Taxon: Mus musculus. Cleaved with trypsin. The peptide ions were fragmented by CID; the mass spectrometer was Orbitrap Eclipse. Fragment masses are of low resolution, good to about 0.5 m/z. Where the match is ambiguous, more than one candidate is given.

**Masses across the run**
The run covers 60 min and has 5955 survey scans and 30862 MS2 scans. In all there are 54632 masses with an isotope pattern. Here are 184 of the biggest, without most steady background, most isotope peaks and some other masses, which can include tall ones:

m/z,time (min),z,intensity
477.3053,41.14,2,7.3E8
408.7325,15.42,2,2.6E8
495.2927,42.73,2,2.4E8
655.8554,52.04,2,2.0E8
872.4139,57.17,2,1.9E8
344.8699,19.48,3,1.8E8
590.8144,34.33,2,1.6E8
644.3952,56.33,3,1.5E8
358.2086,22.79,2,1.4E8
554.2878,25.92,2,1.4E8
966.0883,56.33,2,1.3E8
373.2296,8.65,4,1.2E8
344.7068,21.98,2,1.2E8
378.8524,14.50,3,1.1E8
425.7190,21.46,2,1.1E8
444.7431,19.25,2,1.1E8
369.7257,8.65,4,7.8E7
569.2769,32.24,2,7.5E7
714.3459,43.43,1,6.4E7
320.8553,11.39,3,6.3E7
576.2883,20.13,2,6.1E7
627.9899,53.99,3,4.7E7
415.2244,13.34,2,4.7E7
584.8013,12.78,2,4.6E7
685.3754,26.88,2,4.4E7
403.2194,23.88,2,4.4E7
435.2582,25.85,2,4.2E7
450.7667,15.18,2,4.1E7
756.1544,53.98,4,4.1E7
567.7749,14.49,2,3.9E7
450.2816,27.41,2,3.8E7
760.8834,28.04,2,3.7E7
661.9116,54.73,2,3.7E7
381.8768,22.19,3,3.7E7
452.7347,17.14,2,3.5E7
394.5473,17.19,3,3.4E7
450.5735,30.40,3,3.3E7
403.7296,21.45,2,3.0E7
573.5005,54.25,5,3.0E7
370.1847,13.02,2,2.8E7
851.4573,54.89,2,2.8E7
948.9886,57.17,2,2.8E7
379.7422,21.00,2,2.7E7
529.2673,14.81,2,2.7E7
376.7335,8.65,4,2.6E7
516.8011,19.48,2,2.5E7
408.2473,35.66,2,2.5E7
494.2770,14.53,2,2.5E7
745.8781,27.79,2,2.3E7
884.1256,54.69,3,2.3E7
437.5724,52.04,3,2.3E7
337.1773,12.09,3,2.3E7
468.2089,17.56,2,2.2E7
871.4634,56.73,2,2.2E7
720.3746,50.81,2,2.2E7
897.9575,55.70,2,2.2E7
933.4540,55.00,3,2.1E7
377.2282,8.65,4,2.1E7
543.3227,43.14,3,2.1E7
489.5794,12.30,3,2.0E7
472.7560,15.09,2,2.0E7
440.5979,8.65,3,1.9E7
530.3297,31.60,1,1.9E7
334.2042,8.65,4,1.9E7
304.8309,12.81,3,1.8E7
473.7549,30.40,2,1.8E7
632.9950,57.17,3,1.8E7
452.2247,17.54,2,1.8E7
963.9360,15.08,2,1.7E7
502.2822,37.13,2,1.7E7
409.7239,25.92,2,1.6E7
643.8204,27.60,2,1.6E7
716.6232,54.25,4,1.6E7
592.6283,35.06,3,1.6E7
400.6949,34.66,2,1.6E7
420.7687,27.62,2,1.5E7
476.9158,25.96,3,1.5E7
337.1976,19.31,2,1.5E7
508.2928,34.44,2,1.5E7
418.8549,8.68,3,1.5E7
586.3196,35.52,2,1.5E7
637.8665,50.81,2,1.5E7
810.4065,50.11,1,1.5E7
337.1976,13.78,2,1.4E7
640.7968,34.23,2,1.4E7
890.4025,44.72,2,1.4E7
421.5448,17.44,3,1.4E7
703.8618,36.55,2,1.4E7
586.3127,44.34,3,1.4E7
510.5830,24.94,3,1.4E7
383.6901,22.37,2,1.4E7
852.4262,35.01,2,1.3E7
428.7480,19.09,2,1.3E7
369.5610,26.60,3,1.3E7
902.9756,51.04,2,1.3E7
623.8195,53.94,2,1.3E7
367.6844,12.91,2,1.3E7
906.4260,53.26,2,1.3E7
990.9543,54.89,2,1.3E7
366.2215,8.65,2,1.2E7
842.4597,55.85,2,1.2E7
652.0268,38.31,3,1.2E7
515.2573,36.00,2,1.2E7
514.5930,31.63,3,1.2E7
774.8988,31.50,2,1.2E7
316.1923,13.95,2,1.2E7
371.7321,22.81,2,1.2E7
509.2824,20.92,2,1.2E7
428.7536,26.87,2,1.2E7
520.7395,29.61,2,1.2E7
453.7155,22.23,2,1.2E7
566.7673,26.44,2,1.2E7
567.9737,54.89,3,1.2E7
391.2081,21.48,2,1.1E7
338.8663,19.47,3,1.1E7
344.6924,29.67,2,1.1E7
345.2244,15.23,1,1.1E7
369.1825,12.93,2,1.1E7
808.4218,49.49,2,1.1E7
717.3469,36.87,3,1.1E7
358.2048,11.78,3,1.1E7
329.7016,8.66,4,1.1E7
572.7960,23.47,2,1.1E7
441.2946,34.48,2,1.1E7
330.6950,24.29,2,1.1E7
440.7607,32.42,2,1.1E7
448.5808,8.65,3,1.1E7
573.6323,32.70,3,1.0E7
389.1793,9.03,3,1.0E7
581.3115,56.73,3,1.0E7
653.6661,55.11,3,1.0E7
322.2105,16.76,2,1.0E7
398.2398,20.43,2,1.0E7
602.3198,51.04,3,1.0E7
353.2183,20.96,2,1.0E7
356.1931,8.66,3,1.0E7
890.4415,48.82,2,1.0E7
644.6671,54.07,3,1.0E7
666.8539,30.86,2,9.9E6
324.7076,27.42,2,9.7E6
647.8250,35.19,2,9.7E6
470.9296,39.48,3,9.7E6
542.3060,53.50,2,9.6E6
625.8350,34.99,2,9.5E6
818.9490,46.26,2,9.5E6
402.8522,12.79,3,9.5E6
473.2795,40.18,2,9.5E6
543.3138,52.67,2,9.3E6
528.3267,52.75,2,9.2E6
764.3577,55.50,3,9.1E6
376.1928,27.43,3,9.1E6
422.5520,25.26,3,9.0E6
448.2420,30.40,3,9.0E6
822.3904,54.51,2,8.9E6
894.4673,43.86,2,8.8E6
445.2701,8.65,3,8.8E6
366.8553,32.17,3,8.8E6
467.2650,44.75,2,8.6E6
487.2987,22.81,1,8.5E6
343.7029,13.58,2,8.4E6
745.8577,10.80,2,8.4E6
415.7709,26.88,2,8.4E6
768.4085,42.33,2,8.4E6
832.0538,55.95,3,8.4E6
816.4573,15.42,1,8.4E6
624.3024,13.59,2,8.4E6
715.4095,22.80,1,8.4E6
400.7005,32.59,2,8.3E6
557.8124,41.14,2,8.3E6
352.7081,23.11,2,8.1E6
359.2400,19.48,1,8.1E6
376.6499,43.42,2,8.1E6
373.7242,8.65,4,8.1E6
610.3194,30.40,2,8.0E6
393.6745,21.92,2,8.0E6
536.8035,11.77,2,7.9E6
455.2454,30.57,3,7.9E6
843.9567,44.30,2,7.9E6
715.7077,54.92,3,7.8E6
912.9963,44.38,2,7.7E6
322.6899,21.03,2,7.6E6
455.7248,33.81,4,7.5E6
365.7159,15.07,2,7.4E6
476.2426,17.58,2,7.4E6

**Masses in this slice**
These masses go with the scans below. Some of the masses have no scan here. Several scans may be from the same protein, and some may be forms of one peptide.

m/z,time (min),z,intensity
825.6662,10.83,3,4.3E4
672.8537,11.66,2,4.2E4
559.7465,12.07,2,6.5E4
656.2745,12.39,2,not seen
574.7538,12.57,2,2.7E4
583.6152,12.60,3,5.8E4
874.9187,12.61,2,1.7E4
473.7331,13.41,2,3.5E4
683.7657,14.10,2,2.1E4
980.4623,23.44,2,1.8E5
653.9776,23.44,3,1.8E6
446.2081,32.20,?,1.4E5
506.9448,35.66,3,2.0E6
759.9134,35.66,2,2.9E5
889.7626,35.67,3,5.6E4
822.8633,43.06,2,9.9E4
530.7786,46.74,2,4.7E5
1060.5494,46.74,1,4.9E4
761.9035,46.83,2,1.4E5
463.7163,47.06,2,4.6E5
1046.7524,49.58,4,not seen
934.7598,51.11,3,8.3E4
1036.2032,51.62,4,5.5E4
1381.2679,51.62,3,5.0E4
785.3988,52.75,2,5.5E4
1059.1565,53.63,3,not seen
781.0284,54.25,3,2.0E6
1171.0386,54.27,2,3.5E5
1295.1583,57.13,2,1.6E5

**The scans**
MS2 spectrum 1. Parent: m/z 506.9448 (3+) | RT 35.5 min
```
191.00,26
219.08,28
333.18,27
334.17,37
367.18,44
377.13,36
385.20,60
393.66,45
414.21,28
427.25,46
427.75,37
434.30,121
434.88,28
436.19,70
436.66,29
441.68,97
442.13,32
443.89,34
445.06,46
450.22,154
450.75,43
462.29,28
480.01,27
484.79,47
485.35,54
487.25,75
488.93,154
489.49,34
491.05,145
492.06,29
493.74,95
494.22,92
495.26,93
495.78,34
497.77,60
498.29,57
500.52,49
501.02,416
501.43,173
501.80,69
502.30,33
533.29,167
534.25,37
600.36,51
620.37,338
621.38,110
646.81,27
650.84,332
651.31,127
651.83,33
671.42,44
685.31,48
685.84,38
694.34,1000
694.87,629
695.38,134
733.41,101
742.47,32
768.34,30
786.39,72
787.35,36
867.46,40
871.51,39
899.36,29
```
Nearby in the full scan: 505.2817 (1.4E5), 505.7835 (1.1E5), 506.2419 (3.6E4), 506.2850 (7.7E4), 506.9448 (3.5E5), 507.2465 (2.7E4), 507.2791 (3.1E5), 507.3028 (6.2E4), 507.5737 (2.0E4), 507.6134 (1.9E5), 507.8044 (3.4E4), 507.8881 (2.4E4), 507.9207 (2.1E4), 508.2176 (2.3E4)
Candidate sequences:
1. MSDKPLNLSVSLSK	confident
From: S-arrestin (Sag, P20443)
Ions assigned: 434.30 is y4; 533.29 is y5 +V; 620.37 is y6 +S; 733.41 is y7 +L; 650.84 is y12++; 694.34 is y13++ +S; 219.08 is b2 +MS; 334.17 is b3 +D; 462.29 is b4 +K; 786.39 is b7 +PLN; 393.66 is b7++; 450.22 is b8++ +L; 493.74 is b9++ +S; 768.34 is b7-H2O; 441.68 is b8-H2O++ or b8-NH3++; 501.02 is precursor-H2O+++; 621.38 is y6 iso1; 787.35 is b7 iso1

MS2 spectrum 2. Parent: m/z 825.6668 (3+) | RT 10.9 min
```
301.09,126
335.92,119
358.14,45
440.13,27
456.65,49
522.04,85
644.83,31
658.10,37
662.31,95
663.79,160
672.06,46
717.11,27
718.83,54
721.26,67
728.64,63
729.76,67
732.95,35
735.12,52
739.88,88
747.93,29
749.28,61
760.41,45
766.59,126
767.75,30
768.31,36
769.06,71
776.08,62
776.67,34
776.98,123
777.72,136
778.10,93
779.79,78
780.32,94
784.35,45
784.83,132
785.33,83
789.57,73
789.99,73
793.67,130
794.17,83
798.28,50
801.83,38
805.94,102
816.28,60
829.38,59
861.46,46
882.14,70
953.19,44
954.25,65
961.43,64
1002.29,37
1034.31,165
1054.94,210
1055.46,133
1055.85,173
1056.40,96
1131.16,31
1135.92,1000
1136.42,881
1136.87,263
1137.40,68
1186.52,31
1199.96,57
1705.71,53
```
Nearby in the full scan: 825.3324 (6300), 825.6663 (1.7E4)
Candidate sequences:
1. HYAQYDADDDEVSSTPSWNSTS	possible
From: Protein phosphatase 1, regulatory subunit 9A (Ppp1r9a, Q3UXW4), if the peptide is right
Ions assigned: 301.09 is b2 +HY; 662.31 is b11++; 1034.31 is b18++

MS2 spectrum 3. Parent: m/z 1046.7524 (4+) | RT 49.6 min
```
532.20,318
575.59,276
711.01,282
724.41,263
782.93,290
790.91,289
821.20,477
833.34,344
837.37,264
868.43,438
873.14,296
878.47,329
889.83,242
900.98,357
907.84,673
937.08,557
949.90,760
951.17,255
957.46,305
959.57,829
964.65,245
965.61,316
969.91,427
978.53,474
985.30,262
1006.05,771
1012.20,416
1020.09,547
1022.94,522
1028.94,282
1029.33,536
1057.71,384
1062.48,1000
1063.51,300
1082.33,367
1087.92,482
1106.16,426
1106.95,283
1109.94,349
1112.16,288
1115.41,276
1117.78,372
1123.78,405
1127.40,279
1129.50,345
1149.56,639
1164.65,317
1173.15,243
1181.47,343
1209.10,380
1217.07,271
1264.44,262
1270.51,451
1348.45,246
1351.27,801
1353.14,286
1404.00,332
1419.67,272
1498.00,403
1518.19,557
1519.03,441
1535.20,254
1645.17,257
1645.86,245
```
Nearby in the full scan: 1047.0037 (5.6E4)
Candidate sequences:
1. TAQALAQLAAQHSQSGSTTTSSWDMGSTTQSPSLVQYDLK with an M+1 precursor	likely
2. TAQALAQLAAQ[Deamidated]HSQSGSTTTSSWDMGSTTQSPSLVQYDLK	unlikely
3. TAQALAQLAAQHSQ[Deamidated]SGSTTTSSWDMGSTTQSPSLVQYDLK	unlikely
From: Ubiquitin-associated protein 2-like (Ubap2l, Q80X50), if the peptide is right
Ions assigned, taking the likeliest candidate: 878.47 is y7; 965.61 is y8 +S; 1062.48 is y9 +P; 1149.56 is y10 +S; 575.59 is y10++; 1115.41 is y20++; 1082.33 is y30+++; 1106.16 is y31+++ +A; 868.43 is b9; 1419.67 is b14; 1518.19 is b30++; 1063.51 is y9 iso1

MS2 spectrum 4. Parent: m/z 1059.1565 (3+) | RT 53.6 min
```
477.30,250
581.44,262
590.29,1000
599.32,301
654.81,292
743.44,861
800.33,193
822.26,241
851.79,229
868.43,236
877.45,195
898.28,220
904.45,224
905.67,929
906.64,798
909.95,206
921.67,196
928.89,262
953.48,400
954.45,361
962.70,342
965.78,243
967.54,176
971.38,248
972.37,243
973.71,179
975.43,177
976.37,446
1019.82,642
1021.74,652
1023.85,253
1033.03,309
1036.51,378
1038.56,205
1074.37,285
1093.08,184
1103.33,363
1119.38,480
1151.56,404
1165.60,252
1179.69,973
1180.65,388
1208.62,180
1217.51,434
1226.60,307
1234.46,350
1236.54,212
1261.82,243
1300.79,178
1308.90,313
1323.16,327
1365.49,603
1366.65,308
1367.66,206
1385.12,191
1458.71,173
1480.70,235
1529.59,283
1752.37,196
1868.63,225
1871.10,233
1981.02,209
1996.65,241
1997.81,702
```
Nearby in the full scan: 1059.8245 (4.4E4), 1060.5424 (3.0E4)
Candidate sequences:
1. FVPSQDTEAGSDMGPGGSFEPEPLGSPLDVR	probable
From: Kelch repeat and BTB domain-containing protein 11 (Kbtbd11, Q8BNW9)
Ions assigned: 599.32 is y5; 743.44 is y7 +GS; 953.48 is y9 +PL; 477.30 is y9++; 1179.69 is y11 +PE; 590.29 is y11++; 654.81 is y12++ +E; 800.33 is y15++ +GSF; 877.45 is y17++ +PG; 905.67 is y18++ +G; 971.38 is y19++ +M; 904.45 is b8; 975.43 is b9 +A; 1119.38 is b11 +GS; 1234.46 is b12 +D; 1365.49 is b13 +M; 1996.65 is b20; 868.43 is y17-H2O++; 851.79 is b18-H2O++; 1038.56 is b21-H2O++; 1151.56 is b23-H2O++; 1236.54 is b25-H2O++; 1385.12 is b28-H2O++; 581.44 is y5-H2O or y11-H2O++; 1217.51 is b24++ or b12-NH3; 1308.90 is y26++ or y12; 1180.65 is y11 iso1; 1366.65 is b13 iso1

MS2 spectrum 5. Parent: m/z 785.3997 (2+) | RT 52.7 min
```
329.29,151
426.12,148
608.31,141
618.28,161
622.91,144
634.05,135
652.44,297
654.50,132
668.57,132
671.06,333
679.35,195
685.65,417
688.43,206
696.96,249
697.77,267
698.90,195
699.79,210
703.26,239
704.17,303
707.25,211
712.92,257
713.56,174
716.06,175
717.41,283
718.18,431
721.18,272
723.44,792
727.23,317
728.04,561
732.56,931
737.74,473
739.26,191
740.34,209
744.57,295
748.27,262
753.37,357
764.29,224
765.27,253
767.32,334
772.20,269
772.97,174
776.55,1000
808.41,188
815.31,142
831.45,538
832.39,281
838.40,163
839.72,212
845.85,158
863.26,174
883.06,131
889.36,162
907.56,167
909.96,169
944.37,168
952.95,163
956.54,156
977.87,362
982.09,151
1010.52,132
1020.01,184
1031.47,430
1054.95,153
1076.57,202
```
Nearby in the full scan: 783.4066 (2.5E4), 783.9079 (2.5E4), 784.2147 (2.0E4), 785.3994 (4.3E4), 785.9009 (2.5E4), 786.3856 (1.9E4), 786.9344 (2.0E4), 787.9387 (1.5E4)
Candidate sequences:
1. YFDLSLVNSNLER	confident
From: MAGUK p55 subfamily member 2 (Mpp2, Q9WV34)
Ions assigned: 618.28 is y5; 732.56 is y6 +N; 831.45 is y7 +V; 944.37 is y8 +L; 1031.47 is y9 +S; 704.17 is y12++ +FDL; 426.12 is b3 +YFD; 739.26 is b6 +LSL; 838.40 is b7 +V; 608.31 is b5-H2O; 776.55 is precursor-H2O++; 832.39 is y7 iso1

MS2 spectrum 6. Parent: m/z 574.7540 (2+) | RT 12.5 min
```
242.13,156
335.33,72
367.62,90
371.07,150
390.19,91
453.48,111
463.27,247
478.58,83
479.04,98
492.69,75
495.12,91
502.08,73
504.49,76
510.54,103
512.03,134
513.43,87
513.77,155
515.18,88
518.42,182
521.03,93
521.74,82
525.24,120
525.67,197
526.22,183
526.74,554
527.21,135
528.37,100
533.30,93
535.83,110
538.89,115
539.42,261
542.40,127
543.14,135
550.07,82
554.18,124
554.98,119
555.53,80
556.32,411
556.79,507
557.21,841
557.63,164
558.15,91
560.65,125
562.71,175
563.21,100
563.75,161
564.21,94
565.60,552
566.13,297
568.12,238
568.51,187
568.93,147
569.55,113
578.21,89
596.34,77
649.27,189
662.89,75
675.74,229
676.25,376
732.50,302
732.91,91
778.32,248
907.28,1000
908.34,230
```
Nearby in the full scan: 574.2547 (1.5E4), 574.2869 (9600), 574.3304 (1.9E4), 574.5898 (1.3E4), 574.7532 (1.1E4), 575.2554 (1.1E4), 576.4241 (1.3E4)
Candidate sequences:
1. LQEEADQC[Carbamidomethyl]R	confident
From: FYVE and coiled-coil domain-containing protein 1 (Fyco1, Q8VDC1)
Ions assigned: 335.33 is y2 +C[Carbamidomethyl]R; 463.27 is y3 +Q; 578.21 is y4 +D; 649.27 is y5 +A; 778.32 is y6 +E; 907.28 is y7 +E; 518.42 is y8++ +Q; 242.13 is b2 +LQ; 371.07 is b3 +E; 565.60 is precursor-H2O++; 908.34 is y7 iso1

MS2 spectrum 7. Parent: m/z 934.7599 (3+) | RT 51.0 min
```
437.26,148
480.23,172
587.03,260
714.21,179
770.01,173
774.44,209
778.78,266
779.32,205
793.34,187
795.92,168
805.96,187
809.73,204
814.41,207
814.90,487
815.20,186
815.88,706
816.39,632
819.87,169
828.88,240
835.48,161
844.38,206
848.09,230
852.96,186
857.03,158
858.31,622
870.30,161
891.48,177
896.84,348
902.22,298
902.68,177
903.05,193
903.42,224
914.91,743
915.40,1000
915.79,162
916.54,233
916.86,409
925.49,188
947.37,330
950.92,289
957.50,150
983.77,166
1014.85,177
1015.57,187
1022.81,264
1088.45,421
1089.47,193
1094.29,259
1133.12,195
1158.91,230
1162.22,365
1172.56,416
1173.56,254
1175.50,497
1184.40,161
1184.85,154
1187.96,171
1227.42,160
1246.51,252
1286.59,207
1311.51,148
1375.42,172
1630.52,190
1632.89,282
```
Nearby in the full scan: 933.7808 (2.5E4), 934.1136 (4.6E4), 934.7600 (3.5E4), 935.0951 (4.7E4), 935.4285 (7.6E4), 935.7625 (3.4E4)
Candidate sequences:
1. VQHAPPEMGPQPSAEASWQFFMSDK	confident
From: S-arrestin (Sag, P20443)
Ions assigned: 480.23 is y4; 774.44 is y6 +FF; 1088.45 is y8 +WQ; 1175.50 is y9 +S; 1246.51 is y10 +A; 1375.42 is y11 +E; 815.88 is y14++ +PSA; 1022.81 is y18++; 1184.40 is y21++ +PPE; 947.37 is b9; 1172.56 is b11 +PQ; 587.03 is b11++; 714.21 is b14++ +PSA; 778.78 is b15++ +E; 814.41 is b16++ +A; 858.31 is b17++ +S; 950.92 is b18++ +W; 1014.85 is b19++ +Q; 1162.22 is b21++ +FF; 1227.42 is b22++ +M; 770.01 is b15-H2O++; 1089.47 is y8 iso1; 1173.56 is b11 iso1

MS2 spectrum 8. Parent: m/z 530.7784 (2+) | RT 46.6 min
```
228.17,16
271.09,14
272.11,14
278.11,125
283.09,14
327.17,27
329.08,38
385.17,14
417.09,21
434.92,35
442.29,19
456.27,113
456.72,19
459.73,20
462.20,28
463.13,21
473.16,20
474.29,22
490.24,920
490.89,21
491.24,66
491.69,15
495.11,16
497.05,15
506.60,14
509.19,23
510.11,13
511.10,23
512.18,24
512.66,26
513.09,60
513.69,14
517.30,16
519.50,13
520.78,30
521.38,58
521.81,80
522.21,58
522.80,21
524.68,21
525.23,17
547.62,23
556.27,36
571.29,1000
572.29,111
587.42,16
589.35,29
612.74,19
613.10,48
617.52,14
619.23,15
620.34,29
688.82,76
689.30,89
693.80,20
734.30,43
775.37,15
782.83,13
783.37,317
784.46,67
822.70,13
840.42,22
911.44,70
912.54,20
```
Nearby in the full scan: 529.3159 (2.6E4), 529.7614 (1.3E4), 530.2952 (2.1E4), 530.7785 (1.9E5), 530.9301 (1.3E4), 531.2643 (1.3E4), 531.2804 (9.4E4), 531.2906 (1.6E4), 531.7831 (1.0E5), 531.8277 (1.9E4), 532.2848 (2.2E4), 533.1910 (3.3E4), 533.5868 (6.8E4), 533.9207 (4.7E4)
Candidate sequences:
1. VQVYPPVGAM	confident
From: S-arrestin (Sag, P20443)
Ions assigned: 278.11 is y3 +GAM; 474.29 is y5 +PV; 571.29 is y6 +P; 734.30 is y7 +Y; 327.17 is b3 +VQV; 490.24 is b4 +Y; 783.37 is b7 +PPV; 840.42 is b8 +G; 911.44 is b9 +A; 473.16 is b4-NH3; 462.20 is a4; 456.27 is y5-H2O or b9++; 521.81 is precursor-H2O++; 572.29 is y6 iso1; 784.46 is b7 iso1; 912.54 is b9 iso1

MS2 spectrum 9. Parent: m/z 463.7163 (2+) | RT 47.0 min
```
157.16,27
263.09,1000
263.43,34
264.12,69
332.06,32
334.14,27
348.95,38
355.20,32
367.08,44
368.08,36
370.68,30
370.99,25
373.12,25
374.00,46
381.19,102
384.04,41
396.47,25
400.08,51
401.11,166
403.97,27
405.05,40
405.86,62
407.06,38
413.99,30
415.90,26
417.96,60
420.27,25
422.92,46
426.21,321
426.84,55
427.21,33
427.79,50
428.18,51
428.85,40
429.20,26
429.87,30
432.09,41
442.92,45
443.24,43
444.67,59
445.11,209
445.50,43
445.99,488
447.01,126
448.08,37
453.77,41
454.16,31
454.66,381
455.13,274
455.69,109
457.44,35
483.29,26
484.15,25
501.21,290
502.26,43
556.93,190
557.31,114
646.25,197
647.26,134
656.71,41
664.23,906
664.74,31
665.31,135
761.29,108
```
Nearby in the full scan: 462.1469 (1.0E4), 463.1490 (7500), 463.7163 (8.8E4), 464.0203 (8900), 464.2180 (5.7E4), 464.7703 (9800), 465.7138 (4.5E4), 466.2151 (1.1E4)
Candidate sequences:
1. LGDNTYPF	confident
From: S-arrestin (Sag, P20443)
Ions assigned: 263.09 is y2 +PF; 426.21 is y3 +Y; 400.08 is b4; 501.21 is b5 +T; 664.23 is b6 +Y; 761.29 is b7 +P; 646.25 is b6-H2O; 454.66 is precursor-H2O++; 502.26 is b5 iso1

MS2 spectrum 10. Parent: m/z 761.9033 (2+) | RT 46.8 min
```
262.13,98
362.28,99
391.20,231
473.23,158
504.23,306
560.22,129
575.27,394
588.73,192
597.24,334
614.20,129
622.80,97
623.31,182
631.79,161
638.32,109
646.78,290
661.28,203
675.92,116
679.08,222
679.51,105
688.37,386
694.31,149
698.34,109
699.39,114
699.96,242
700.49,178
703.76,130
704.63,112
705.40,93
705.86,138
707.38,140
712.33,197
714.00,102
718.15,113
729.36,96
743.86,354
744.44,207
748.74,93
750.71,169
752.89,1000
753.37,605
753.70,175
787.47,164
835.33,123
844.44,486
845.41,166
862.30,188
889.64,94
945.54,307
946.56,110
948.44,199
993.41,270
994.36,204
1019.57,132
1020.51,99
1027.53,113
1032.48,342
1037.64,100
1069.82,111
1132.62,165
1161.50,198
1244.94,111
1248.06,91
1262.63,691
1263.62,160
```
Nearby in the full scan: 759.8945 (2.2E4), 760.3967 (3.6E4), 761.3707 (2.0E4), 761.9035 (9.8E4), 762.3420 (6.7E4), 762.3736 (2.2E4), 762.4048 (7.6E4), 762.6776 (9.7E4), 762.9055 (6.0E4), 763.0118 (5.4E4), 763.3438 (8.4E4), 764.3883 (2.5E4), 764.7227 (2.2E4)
Candidate sequences:
1. LFTESTGVLALEDK	confident
From: Calcium-dependent secretion activator 1 (Cadps, Q80TJ1) (or a close relative)
Ions assigned: 262.13 is y2 +DK; 391.20 is y3 +E; 504.23 is y4 +L; 575.27 is y5 +A; 688.37 is y6 +L; 787.47 is y7 +V; 844.44 is y8 +G; 945.54 is y9 +T; 1032.48 is y10 +S; 1161.50 is y11 +E; 1262.63 is y12 +T; 631.79 is y12++; 362.28 is b3 +LFT; 835.33 is b8; 948.44 is b9 +L; 1019.57 is b10 +A; 1132.62 is b11 +L; 473.23 is b4-H2O; 560.22 is b5-H2O; 661.28 is b6-H2O; 752.89 is precursor-H2O++; 845.41 is y8 iso1; 946.56 is y9 iso1; 1020.51 is b10 iso1; 1263.62 is y12 iso1

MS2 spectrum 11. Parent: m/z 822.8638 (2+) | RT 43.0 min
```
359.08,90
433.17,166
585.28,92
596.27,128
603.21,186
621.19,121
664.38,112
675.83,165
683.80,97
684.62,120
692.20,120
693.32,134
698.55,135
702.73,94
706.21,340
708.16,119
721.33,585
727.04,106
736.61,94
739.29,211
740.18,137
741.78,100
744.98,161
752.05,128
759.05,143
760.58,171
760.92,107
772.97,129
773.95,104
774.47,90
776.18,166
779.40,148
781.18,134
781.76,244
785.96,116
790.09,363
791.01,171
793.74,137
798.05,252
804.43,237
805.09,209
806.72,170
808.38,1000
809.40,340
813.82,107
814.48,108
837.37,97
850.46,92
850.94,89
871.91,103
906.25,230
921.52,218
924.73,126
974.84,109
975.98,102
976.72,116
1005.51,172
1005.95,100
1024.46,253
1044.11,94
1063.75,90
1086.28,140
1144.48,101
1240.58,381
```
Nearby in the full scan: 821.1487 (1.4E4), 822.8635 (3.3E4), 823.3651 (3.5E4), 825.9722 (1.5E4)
Candidate sequences:
1. EFGASECISPQDFSK	probable
From: Alcohol dehydrogenase class-3 (Adh5, P28474)
Ions assigned: 721.33 is y6; 808.38 is y7 +S; 921.52 is y8 +I; 1024.46 is y9 +C; 1240.58 is y11 +SE; 621.19 is b6; 837.37 is b8 +CI; 603.21 is b6-H2O; 706.21 is b7-H2O; 813.82 is precursor-H2O++; 809.40 is y7 iso1

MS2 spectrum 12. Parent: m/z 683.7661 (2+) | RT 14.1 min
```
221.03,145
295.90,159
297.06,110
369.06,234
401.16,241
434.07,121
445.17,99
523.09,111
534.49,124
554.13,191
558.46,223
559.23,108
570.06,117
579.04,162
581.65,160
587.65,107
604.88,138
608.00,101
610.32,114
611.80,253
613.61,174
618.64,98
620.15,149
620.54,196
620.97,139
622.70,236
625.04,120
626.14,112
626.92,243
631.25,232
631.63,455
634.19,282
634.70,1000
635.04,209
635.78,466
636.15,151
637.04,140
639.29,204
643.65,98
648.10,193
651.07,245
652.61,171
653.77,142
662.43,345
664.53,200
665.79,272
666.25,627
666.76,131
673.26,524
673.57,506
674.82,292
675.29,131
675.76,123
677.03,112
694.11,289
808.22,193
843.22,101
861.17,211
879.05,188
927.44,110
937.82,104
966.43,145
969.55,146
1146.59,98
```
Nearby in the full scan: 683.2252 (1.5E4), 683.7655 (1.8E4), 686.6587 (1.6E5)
Candidate sequences:
1. LASESANDDNEDS	confident
From: Hepatoma-derived growth factor-related protein 2 (Hdgfl2, Q3UMU9)
Ions assigned: 221.03 is y2 +DS; 579.04 is y5 +DNE; 694.11 is y6 +D; 808.22 is y7 +N; 966.43 is y9 +SA; 401.16 is b4; 673.26 is b7 +SAN; 1146.59 is b11; 674.82 is precursor-H2O++

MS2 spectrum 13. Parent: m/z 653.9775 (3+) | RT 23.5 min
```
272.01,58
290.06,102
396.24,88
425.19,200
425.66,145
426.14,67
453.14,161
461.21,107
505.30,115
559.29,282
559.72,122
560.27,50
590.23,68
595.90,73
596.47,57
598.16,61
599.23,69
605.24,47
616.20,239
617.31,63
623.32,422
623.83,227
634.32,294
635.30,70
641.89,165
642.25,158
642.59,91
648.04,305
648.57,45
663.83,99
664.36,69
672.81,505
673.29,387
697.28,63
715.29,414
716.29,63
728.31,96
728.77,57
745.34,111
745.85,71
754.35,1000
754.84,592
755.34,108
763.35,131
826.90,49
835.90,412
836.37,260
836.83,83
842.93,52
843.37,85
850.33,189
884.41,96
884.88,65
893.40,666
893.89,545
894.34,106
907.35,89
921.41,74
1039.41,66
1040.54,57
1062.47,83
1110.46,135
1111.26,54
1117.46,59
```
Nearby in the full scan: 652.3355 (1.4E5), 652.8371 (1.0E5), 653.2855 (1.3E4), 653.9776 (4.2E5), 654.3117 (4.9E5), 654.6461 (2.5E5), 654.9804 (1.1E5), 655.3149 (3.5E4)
Candidate sequences:
1. SSDYYVKPVASEETQEK	confident
From: S-arrestin (Sag, P20443)
Ions assigned: 505.30 is y4; 634.32 is y5 +E; 763.35 is y6 +E; 850.33 is y7 +S; 425.66 is y7++; 921.41 is y8 +A; 461.21 is y8++; 1117.46 is y10 +PV; 559.29 is y10++; 623.32 is y11++ +K; 672.81 is y12++ +V; 754.35 is y13++ +Y; 835.90 is y14++ +Y; 893.40 is y15++ +D; 290.06 is b3 +SSD; 453.14 is b4 +Y; 616.20 is b5 +Y; 715.29 is b6 +V; 843.37 is b7 +K; 1039.41 is b9 +PV; 1110.46 is b10 +A; 728.31 is b13++ +SEE; 842.93 is b15++ +TQ; 907.35 is b16++ +E; 826.90 is y14-H2O++; 884.41 is y15-H2O++; 272.01 is b3-H2O; 598.16 is b5-H2O; 697.28 is b6-H2O; 425.19 is a4; 663.83 is b12++ or y12-H2O++; 745.34 is y6-H2O or y13-H2O++; 648.04 is precursor-H2O+++; 635.30 is y5 iso1; 716.29 is b6 iso1; 1111.26 is b10 iso1

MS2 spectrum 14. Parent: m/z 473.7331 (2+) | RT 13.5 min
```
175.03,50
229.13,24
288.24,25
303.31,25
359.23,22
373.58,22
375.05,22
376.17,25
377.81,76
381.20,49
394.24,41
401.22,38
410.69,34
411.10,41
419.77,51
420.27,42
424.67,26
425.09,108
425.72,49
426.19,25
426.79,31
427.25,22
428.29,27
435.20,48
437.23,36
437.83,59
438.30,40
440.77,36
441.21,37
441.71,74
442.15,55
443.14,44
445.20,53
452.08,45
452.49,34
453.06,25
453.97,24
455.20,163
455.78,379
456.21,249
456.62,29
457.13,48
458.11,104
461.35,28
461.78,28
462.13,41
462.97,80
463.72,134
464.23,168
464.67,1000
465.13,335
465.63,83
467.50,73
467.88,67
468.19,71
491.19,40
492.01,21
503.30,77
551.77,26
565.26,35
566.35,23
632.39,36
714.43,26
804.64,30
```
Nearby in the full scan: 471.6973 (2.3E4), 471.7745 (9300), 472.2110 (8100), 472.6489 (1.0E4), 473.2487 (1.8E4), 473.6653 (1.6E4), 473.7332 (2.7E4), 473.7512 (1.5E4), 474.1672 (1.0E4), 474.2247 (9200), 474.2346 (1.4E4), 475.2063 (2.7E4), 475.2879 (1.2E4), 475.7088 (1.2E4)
Candidate sequences:
1. QDAESLQR	unlikely
From: Farnesyl pyrophosphate synthase (Fdps, Q920E5), if the peptide is right
Ions assigned: 175.03 is y1 +R; 303.31 is y2 +Q; 632.39 is y5 +ESL; 464.67 is precursor-H2O++

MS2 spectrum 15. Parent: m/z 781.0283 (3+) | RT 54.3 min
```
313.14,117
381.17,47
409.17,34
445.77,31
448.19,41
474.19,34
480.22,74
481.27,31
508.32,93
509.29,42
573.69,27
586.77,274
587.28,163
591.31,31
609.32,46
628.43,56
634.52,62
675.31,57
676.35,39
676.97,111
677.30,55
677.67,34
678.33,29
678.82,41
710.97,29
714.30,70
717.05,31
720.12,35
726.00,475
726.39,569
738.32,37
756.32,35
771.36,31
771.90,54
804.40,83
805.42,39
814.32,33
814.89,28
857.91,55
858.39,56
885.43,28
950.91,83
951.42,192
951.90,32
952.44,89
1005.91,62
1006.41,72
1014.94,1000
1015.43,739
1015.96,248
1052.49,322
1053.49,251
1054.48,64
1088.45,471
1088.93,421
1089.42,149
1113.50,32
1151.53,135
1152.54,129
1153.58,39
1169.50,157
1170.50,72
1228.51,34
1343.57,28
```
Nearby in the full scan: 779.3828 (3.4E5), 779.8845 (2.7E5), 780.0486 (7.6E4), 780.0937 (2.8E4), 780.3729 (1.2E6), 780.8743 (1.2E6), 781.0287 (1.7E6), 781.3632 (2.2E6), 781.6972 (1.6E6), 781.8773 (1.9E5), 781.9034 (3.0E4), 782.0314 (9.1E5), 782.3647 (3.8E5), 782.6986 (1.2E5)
Relative to scan 7, the neutral mass is about 461.19 Da lighter. The peaks in common include scan 7's b11++, b16++, b17++, b18++ and b19++. Moved by the same mass: that scan's y6 to 313.14 (y2 here).
Candidate sequences:
1. VQHAPPEMGPQPSAEASWQFF	probable
From: S-arrestin (Sag, P20443)
Ions assigned: 313.14 is y2 +FF; 1169.50 is y10; 445.77 is b8++; 474.19 is b9++ +G; 586.77 is b11++ +PQ; 678.82 is b13++ +PS; 814.32 is b16++ +AEA; 857.91 is b17++ +S; 951.42 is b18++ +W; 1014.94 is b19++ +Q; 1088.45 is b20++ +F; 609.32 is y4-H2O; 1151.53 is y10-H2O; 1170.50 is y10 iso1

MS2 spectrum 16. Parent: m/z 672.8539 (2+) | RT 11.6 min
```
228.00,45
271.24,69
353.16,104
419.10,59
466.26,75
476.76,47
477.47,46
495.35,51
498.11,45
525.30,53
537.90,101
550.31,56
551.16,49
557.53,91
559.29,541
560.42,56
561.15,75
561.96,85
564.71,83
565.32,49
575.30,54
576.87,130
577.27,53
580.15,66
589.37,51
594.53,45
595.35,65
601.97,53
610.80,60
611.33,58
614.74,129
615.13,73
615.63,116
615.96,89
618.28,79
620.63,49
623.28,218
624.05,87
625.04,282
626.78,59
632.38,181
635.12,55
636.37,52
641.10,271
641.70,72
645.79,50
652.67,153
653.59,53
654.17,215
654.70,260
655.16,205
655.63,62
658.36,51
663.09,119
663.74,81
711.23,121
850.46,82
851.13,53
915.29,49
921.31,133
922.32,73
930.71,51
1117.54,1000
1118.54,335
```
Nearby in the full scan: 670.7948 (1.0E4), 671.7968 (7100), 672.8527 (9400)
Compared with scan 13, the neutral mass is about 615.22 Da lighter. The peaks in common include scan 13's y7, y8, y10, y10++ and y11++. Moved by the same mass: that scan's b7 to 228.00 (b2 here), b10 to 495.35 (b5 here).
Candidate sequences:
1. VKPVASEETQEK	likely
From: S-arrestin (Sag, P20443), if the peptide is right
Ions assigned: 850.46 is y7; 921.31 is y8 +A; 1117.54 is y10 +PV; 559.29 is y10++; 623.28 is y11++ +K; 228.00 is b2 +VK; 495.35 is b5 +PVA; 711.23 is b7 +SE; 477.47 is b5-H2O; 565.32 is b6-NH3; 663.74 is precursor-H2O++; 922.32 is y8 iso1; 1118.54 is y10 iso1

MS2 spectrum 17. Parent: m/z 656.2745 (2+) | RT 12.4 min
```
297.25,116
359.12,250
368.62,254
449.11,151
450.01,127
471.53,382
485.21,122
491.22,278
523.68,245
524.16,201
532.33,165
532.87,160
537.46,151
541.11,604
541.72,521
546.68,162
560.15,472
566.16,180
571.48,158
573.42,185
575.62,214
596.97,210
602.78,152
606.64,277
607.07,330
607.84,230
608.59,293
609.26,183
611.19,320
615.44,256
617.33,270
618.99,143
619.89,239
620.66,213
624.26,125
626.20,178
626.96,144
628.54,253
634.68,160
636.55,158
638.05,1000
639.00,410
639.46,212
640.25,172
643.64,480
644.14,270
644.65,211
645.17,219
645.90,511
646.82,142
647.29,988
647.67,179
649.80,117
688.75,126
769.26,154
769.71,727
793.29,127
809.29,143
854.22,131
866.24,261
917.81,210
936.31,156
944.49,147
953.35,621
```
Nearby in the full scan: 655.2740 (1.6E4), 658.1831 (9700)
Candidate sequences:
1. MVQSGGCSANDSR	confident
From: Calcium-dependent secretion activator 1 (Cadps, Q80TJ1)
Ions assigned: 491.22 is y4; 809.29 is y8; 866.24 is y9 +G; 953.35 is y10 +S; 541.11 is y11++ +Q; 359.12 is b3 +MVQ; 560.15 is b6 +SGG; 936.31 is y10-NH3; 485.21 is b5-H2O; 647.29 is precursor-H2O++

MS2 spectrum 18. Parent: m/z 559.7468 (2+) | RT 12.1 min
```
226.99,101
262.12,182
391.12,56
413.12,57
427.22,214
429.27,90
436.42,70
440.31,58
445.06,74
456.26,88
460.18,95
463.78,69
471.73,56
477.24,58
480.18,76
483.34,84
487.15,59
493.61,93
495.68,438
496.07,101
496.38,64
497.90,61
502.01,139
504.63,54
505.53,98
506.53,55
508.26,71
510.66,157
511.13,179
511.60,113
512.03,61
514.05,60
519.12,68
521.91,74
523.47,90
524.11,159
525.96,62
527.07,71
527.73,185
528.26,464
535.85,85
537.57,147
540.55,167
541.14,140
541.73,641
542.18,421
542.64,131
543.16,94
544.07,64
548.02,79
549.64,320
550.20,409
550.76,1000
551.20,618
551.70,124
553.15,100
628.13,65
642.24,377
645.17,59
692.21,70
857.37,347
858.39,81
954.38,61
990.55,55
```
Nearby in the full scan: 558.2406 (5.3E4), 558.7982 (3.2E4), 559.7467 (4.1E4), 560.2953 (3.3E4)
Candidate sequences: not identified

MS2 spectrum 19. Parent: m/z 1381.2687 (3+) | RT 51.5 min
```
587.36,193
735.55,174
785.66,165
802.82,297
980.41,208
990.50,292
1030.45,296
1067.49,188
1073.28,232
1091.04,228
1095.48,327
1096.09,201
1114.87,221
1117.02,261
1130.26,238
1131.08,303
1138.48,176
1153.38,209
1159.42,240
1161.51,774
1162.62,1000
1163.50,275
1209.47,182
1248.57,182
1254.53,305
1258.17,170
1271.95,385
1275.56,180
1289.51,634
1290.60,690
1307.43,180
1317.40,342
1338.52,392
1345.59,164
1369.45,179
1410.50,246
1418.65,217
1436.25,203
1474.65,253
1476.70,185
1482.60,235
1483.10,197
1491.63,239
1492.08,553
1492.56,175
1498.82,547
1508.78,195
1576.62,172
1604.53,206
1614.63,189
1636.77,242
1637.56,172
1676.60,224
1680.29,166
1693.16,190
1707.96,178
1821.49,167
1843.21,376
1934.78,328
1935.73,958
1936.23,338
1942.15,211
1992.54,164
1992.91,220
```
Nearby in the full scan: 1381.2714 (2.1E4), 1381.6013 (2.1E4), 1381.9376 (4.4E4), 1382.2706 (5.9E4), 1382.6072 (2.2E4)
Candidate sequences:
1. YNQESYGSSGGYSQQANLGPTSDEFGQQPSGPTSFNNQI	probable
From: Synaptoporin (Synpr, Q8BGN8)
Ions assigned: 1161.51 is y11; 1289.51 is y12 +Q; 1474.65 is y14 +GQ; 1073.28 is b10; 1934.78 is b18; 1095.48 is b21++ +GPT; 1942.15 is b37++; 1275.56 is b12-H2O

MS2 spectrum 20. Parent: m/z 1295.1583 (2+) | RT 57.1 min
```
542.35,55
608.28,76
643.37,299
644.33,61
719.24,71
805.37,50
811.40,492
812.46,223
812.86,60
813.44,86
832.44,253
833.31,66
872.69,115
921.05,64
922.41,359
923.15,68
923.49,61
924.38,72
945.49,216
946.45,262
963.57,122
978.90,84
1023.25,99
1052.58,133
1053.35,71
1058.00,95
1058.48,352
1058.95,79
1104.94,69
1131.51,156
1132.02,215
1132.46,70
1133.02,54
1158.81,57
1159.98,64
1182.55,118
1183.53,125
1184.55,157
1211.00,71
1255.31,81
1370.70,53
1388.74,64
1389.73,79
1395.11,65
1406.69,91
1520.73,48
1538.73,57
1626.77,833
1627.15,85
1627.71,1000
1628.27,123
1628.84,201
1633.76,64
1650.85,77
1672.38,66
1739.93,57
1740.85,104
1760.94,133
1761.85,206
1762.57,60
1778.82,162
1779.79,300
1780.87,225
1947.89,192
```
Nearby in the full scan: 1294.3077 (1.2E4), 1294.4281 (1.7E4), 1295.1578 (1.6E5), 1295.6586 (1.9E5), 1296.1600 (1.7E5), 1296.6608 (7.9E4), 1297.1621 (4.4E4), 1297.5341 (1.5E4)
Candidate sequences:
1. LLTFPDYLPC[Carbamidomethyl]SVMLQPAPQDVGK	probable
From: S-arrestin (Sag, P20443)
Ions assigned: 643.37 is y6; 811.40 is y8 +PA; 1052.58 is y10 +LQ; 1183.53 is y11 +M; 1626.77 is y15; 1739.93 is y16 +L; 1058.48 is y19++ +PDY; 1132.02 is y20++ +F; 1182.55 is y21++ +T; 963.57 is b8; 1406.69 is b12; 1650.85 is b14 +ML; 1778.82 is b15 +Q; 922.41 is y9-NH3; 832.44 is b7-H2O; 945.49 is b8-H2O; 946.45 is b8-NH3; 1388.74 is b12-H2O; 1520.73 is b13-NH3; 1633.76 is b14-NH3; 1760.94 is b15-H2O; 1761.85 is b15-NH3; 644.33 is y6 iso1; 812.46 is y8 iso1; 833.31 is b7-H2O iso1

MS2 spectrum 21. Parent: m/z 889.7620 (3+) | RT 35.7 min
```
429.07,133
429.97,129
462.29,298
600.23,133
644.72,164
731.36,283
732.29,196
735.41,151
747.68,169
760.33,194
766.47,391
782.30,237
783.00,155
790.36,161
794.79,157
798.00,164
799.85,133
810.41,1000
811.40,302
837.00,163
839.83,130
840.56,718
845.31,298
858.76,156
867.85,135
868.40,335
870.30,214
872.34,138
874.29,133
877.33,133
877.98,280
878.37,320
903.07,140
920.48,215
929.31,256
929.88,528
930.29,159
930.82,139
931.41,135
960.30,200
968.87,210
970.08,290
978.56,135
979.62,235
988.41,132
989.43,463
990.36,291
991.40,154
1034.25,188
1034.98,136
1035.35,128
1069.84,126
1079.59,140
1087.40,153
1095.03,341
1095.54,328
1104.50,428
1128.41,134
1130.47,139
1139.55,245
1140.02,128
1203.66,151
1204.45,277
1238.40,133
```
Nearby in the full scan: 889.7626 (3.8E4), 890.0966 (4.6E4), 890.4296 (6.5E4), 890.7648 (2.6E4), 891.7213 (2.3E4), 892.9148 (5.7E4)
Candidate sequences:
1. LQTQEPLPAGSEQLAN[Deamidated]GSNPTAAEDK	probable
From: Retinal-specific phospholipid-transporting ATPase ABCA4 (Abca4, O35600)
Ions assigned: 462.29 is y4; 731.36 is y7 +PTA; 989.43 is y10 +GSN; 1104.50 is y11 +N[Deamidated]; 644.72 is y13++ +LA; 929.88 is y19++; 1034.98 is y21++ +PL; 600.23 is b5; 810.41 is b7 +PL; 978.56 is b9 +PA; 839.83 is b16++; 868.40 is b17++ +G; 968.87 is b19++ +SN; 1139.55 is b23++; 1203.66 is b24++ +E; 903.07 is b18-H2O++; 845.31 is y8 or y17++; 811.40 is b7 iso1; 990.36 is y10 iso1

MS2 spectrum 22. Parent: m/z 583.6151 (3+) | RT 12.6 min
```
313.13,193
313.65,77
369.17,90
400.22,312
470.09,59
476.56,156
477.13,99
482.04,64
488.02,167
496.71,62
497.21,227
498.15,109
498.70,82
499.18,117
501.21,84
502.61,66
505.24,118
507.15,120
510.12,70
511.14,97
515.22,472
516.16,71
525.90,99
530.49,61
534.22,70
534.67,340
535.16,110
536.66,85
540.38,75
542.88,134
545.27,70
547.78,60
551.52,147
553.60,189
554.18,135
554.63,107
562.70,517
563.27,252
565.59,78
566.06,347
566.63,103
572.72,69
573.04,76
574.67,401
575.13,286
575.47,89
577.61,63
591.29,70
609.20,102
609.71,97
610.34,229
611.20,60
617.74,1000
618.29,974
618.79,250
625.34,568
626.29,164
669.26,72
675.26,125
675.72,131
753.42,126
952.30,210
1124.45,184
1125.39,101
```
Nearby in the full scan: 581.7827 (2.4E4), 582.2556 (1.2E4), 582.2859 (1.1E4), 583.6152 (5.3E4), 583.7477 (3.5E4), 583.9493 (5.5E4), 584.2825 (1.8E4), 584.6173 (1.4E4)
Candidate sequences:
1. EEQQPQQQQPQPQR	probable
From: Double-strand-break repair protein rad21 homolog (Rad21, Q61550)
Ions assigned: 400.22 is y3 +PQR; 625.34 is y5 +PQ; 313.13 is y5++; 753.42 is y6 +Q; 505.24 is y8++ +QQ; 617.74 is y10++ +PQ; 515.22 is b4; 499.18 is b8++; 1124.45 is b9 +Q; 562.70 is b9++; 675.72 is b11++ +PQ; 369.17 is b3-H2O; 497.21 is b4-H2O; 577.61 is precursor-H2O+++; 516.16 is b4 iso1; 626.29 is y5 iso1; 1125.39 is b9 iso1

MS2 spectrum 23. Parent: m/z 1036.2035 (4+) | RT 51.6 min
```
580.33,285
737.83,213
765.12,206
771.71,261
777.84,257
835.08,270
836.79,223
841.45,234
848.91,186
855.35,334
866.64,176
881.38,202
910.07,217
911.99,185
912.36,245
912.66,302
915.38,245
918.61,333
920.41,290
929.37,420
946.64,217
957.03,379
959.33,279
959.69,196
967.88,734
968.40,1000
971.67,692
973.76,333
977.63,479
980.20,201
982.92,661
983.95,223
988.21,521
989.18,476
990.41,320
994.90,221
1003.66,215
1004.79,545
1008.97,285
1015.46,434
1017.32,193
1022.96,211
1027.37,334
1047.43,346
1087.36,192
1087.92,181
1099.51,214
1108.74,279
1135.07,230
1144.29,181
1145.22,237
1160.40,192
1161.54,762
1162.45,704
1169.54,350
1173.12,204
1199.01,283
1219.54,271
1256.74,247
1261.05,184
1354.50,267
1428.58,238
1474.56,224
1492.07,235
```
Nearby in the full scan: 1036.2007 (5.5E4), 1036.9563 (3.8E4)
Candidate sequences:
1. YNQESYGSSGGYSQQANLGPTSDEFGQQPSGPTSFNNQI	possible
From: Synaptoporin (Synpr, Q8BGN8), if the peptide is right
Ions assigned: 920.41 is y8; 977.63 is y9 +G; 1161.54 is y11 +PS; 1474.56 is y14 +GQQ; 929.37 is b8; 1261.05 is b24++; 912.36 is b8-NH3; 1162.45 is y11 iso1

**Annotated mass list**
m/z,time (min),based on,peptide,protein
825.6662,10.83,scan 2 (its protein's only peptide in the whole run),HYAQYDADDDEVSSTPSWNSTS (uncertain),"Ppp1r9a, if the peptide is right (rests on one peptide)"
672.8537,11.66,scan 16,VKPVASEETQEK (uncertain),"Sag, if the peptide is right"
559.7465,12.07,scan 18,no label,-
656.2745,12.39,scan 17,MVQSGGCSANDSR,Cadps
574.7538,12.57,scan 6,LQEEADQC[Carbamidomethyl]R,Fyco1
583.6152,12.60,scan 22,EEQQPQQQQPQPQR,Rad21
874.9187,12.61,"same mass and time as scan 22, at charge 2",EEQQPQQQQPQPQR,Rad21
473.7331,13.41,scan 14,QDAESLQR (only a guess),"Fdps, if the peptide is right"
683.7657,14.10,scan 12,LASESANDDNEDS,Hdgfl2
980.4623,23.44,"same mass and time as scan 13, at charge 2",SSDYYVKPVASEETQEK,Sag
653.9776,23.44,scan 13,SSDYYVKPVASEETQEK,Sag
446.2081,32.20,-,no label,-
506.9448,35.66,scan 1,MSDKPLNLSVSLSK,Sag
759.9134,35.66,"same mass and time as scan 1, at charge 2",MSDKPLNLSVSLSK,Sag
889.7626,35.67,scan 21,LQTQEPLPAGSEQLAN[Deamidated]GSNPTAAEDK,Abca4
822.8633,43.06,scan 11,EFGASECISPQDFSK,Adh5
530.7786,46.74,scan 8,VQVYPPVGAM,Sag
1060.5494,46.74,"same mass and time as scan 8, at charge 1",VQVYPPVGAM,Sag
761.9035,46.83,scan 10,LFTESTGVLALEDK,Cadps (or a close relative)
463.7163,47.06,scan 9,LGDNTYPF,Sag
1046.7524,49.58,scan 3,TAQALAQLAAQHSQSGSTTTSSWDMGSTTQSPSLVQYDLK with an M+1 precursor (uncertain),"Ubap2l, if the peptide is right"
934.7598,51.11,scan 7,VQHAPPEMGPQPSAEASWQFFMSDK,Sag
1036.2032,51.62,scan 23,YNQESYGSSGGYSQQANLGPTSDEFGQQPSGPTSFNNQI (uncertain),"Synpr, if the peptide is right"
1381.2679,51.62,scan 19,YNQESYGSSGGYSQQANLGPTSDEFGQQPSGPTSFNNQI,Synpr
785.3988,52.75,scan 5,YFDLSLVNSNLER,Mpp2
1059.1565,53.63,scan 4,FVPSQDTEAGSDMGPGGSFEPEPLGSPLDVR,Kbtbd11
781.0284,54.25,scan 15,VQHAPPEMGPQPSAEASWQFF,Sag
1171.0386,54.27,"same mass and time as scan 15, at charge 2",VQHAPPEMGPQPSAEASWQFF,Sag
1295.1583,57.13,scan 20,LLTFPDYLPC[Carbamidomethyl]SVMLQPAPQDVGK,Sag

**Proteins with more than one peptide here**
- Scans 1, 7, 8, 9, 13, 15 and 20: 7 peptides of S-arrestin (Sag, P20443). These scans cover residues 89-98, 112-142, 178-212 and 252-268 of its 403 residues. Scan 16 may belong here too.
- Scans 10 and 17: 2 peptides of Calcium-dependent secretion activator 1 (Cadps, Q80TJ1). These scans cover residues 194-206 and 460-473 of its 1355 residues. 1 of the peptides could also come from a close relative.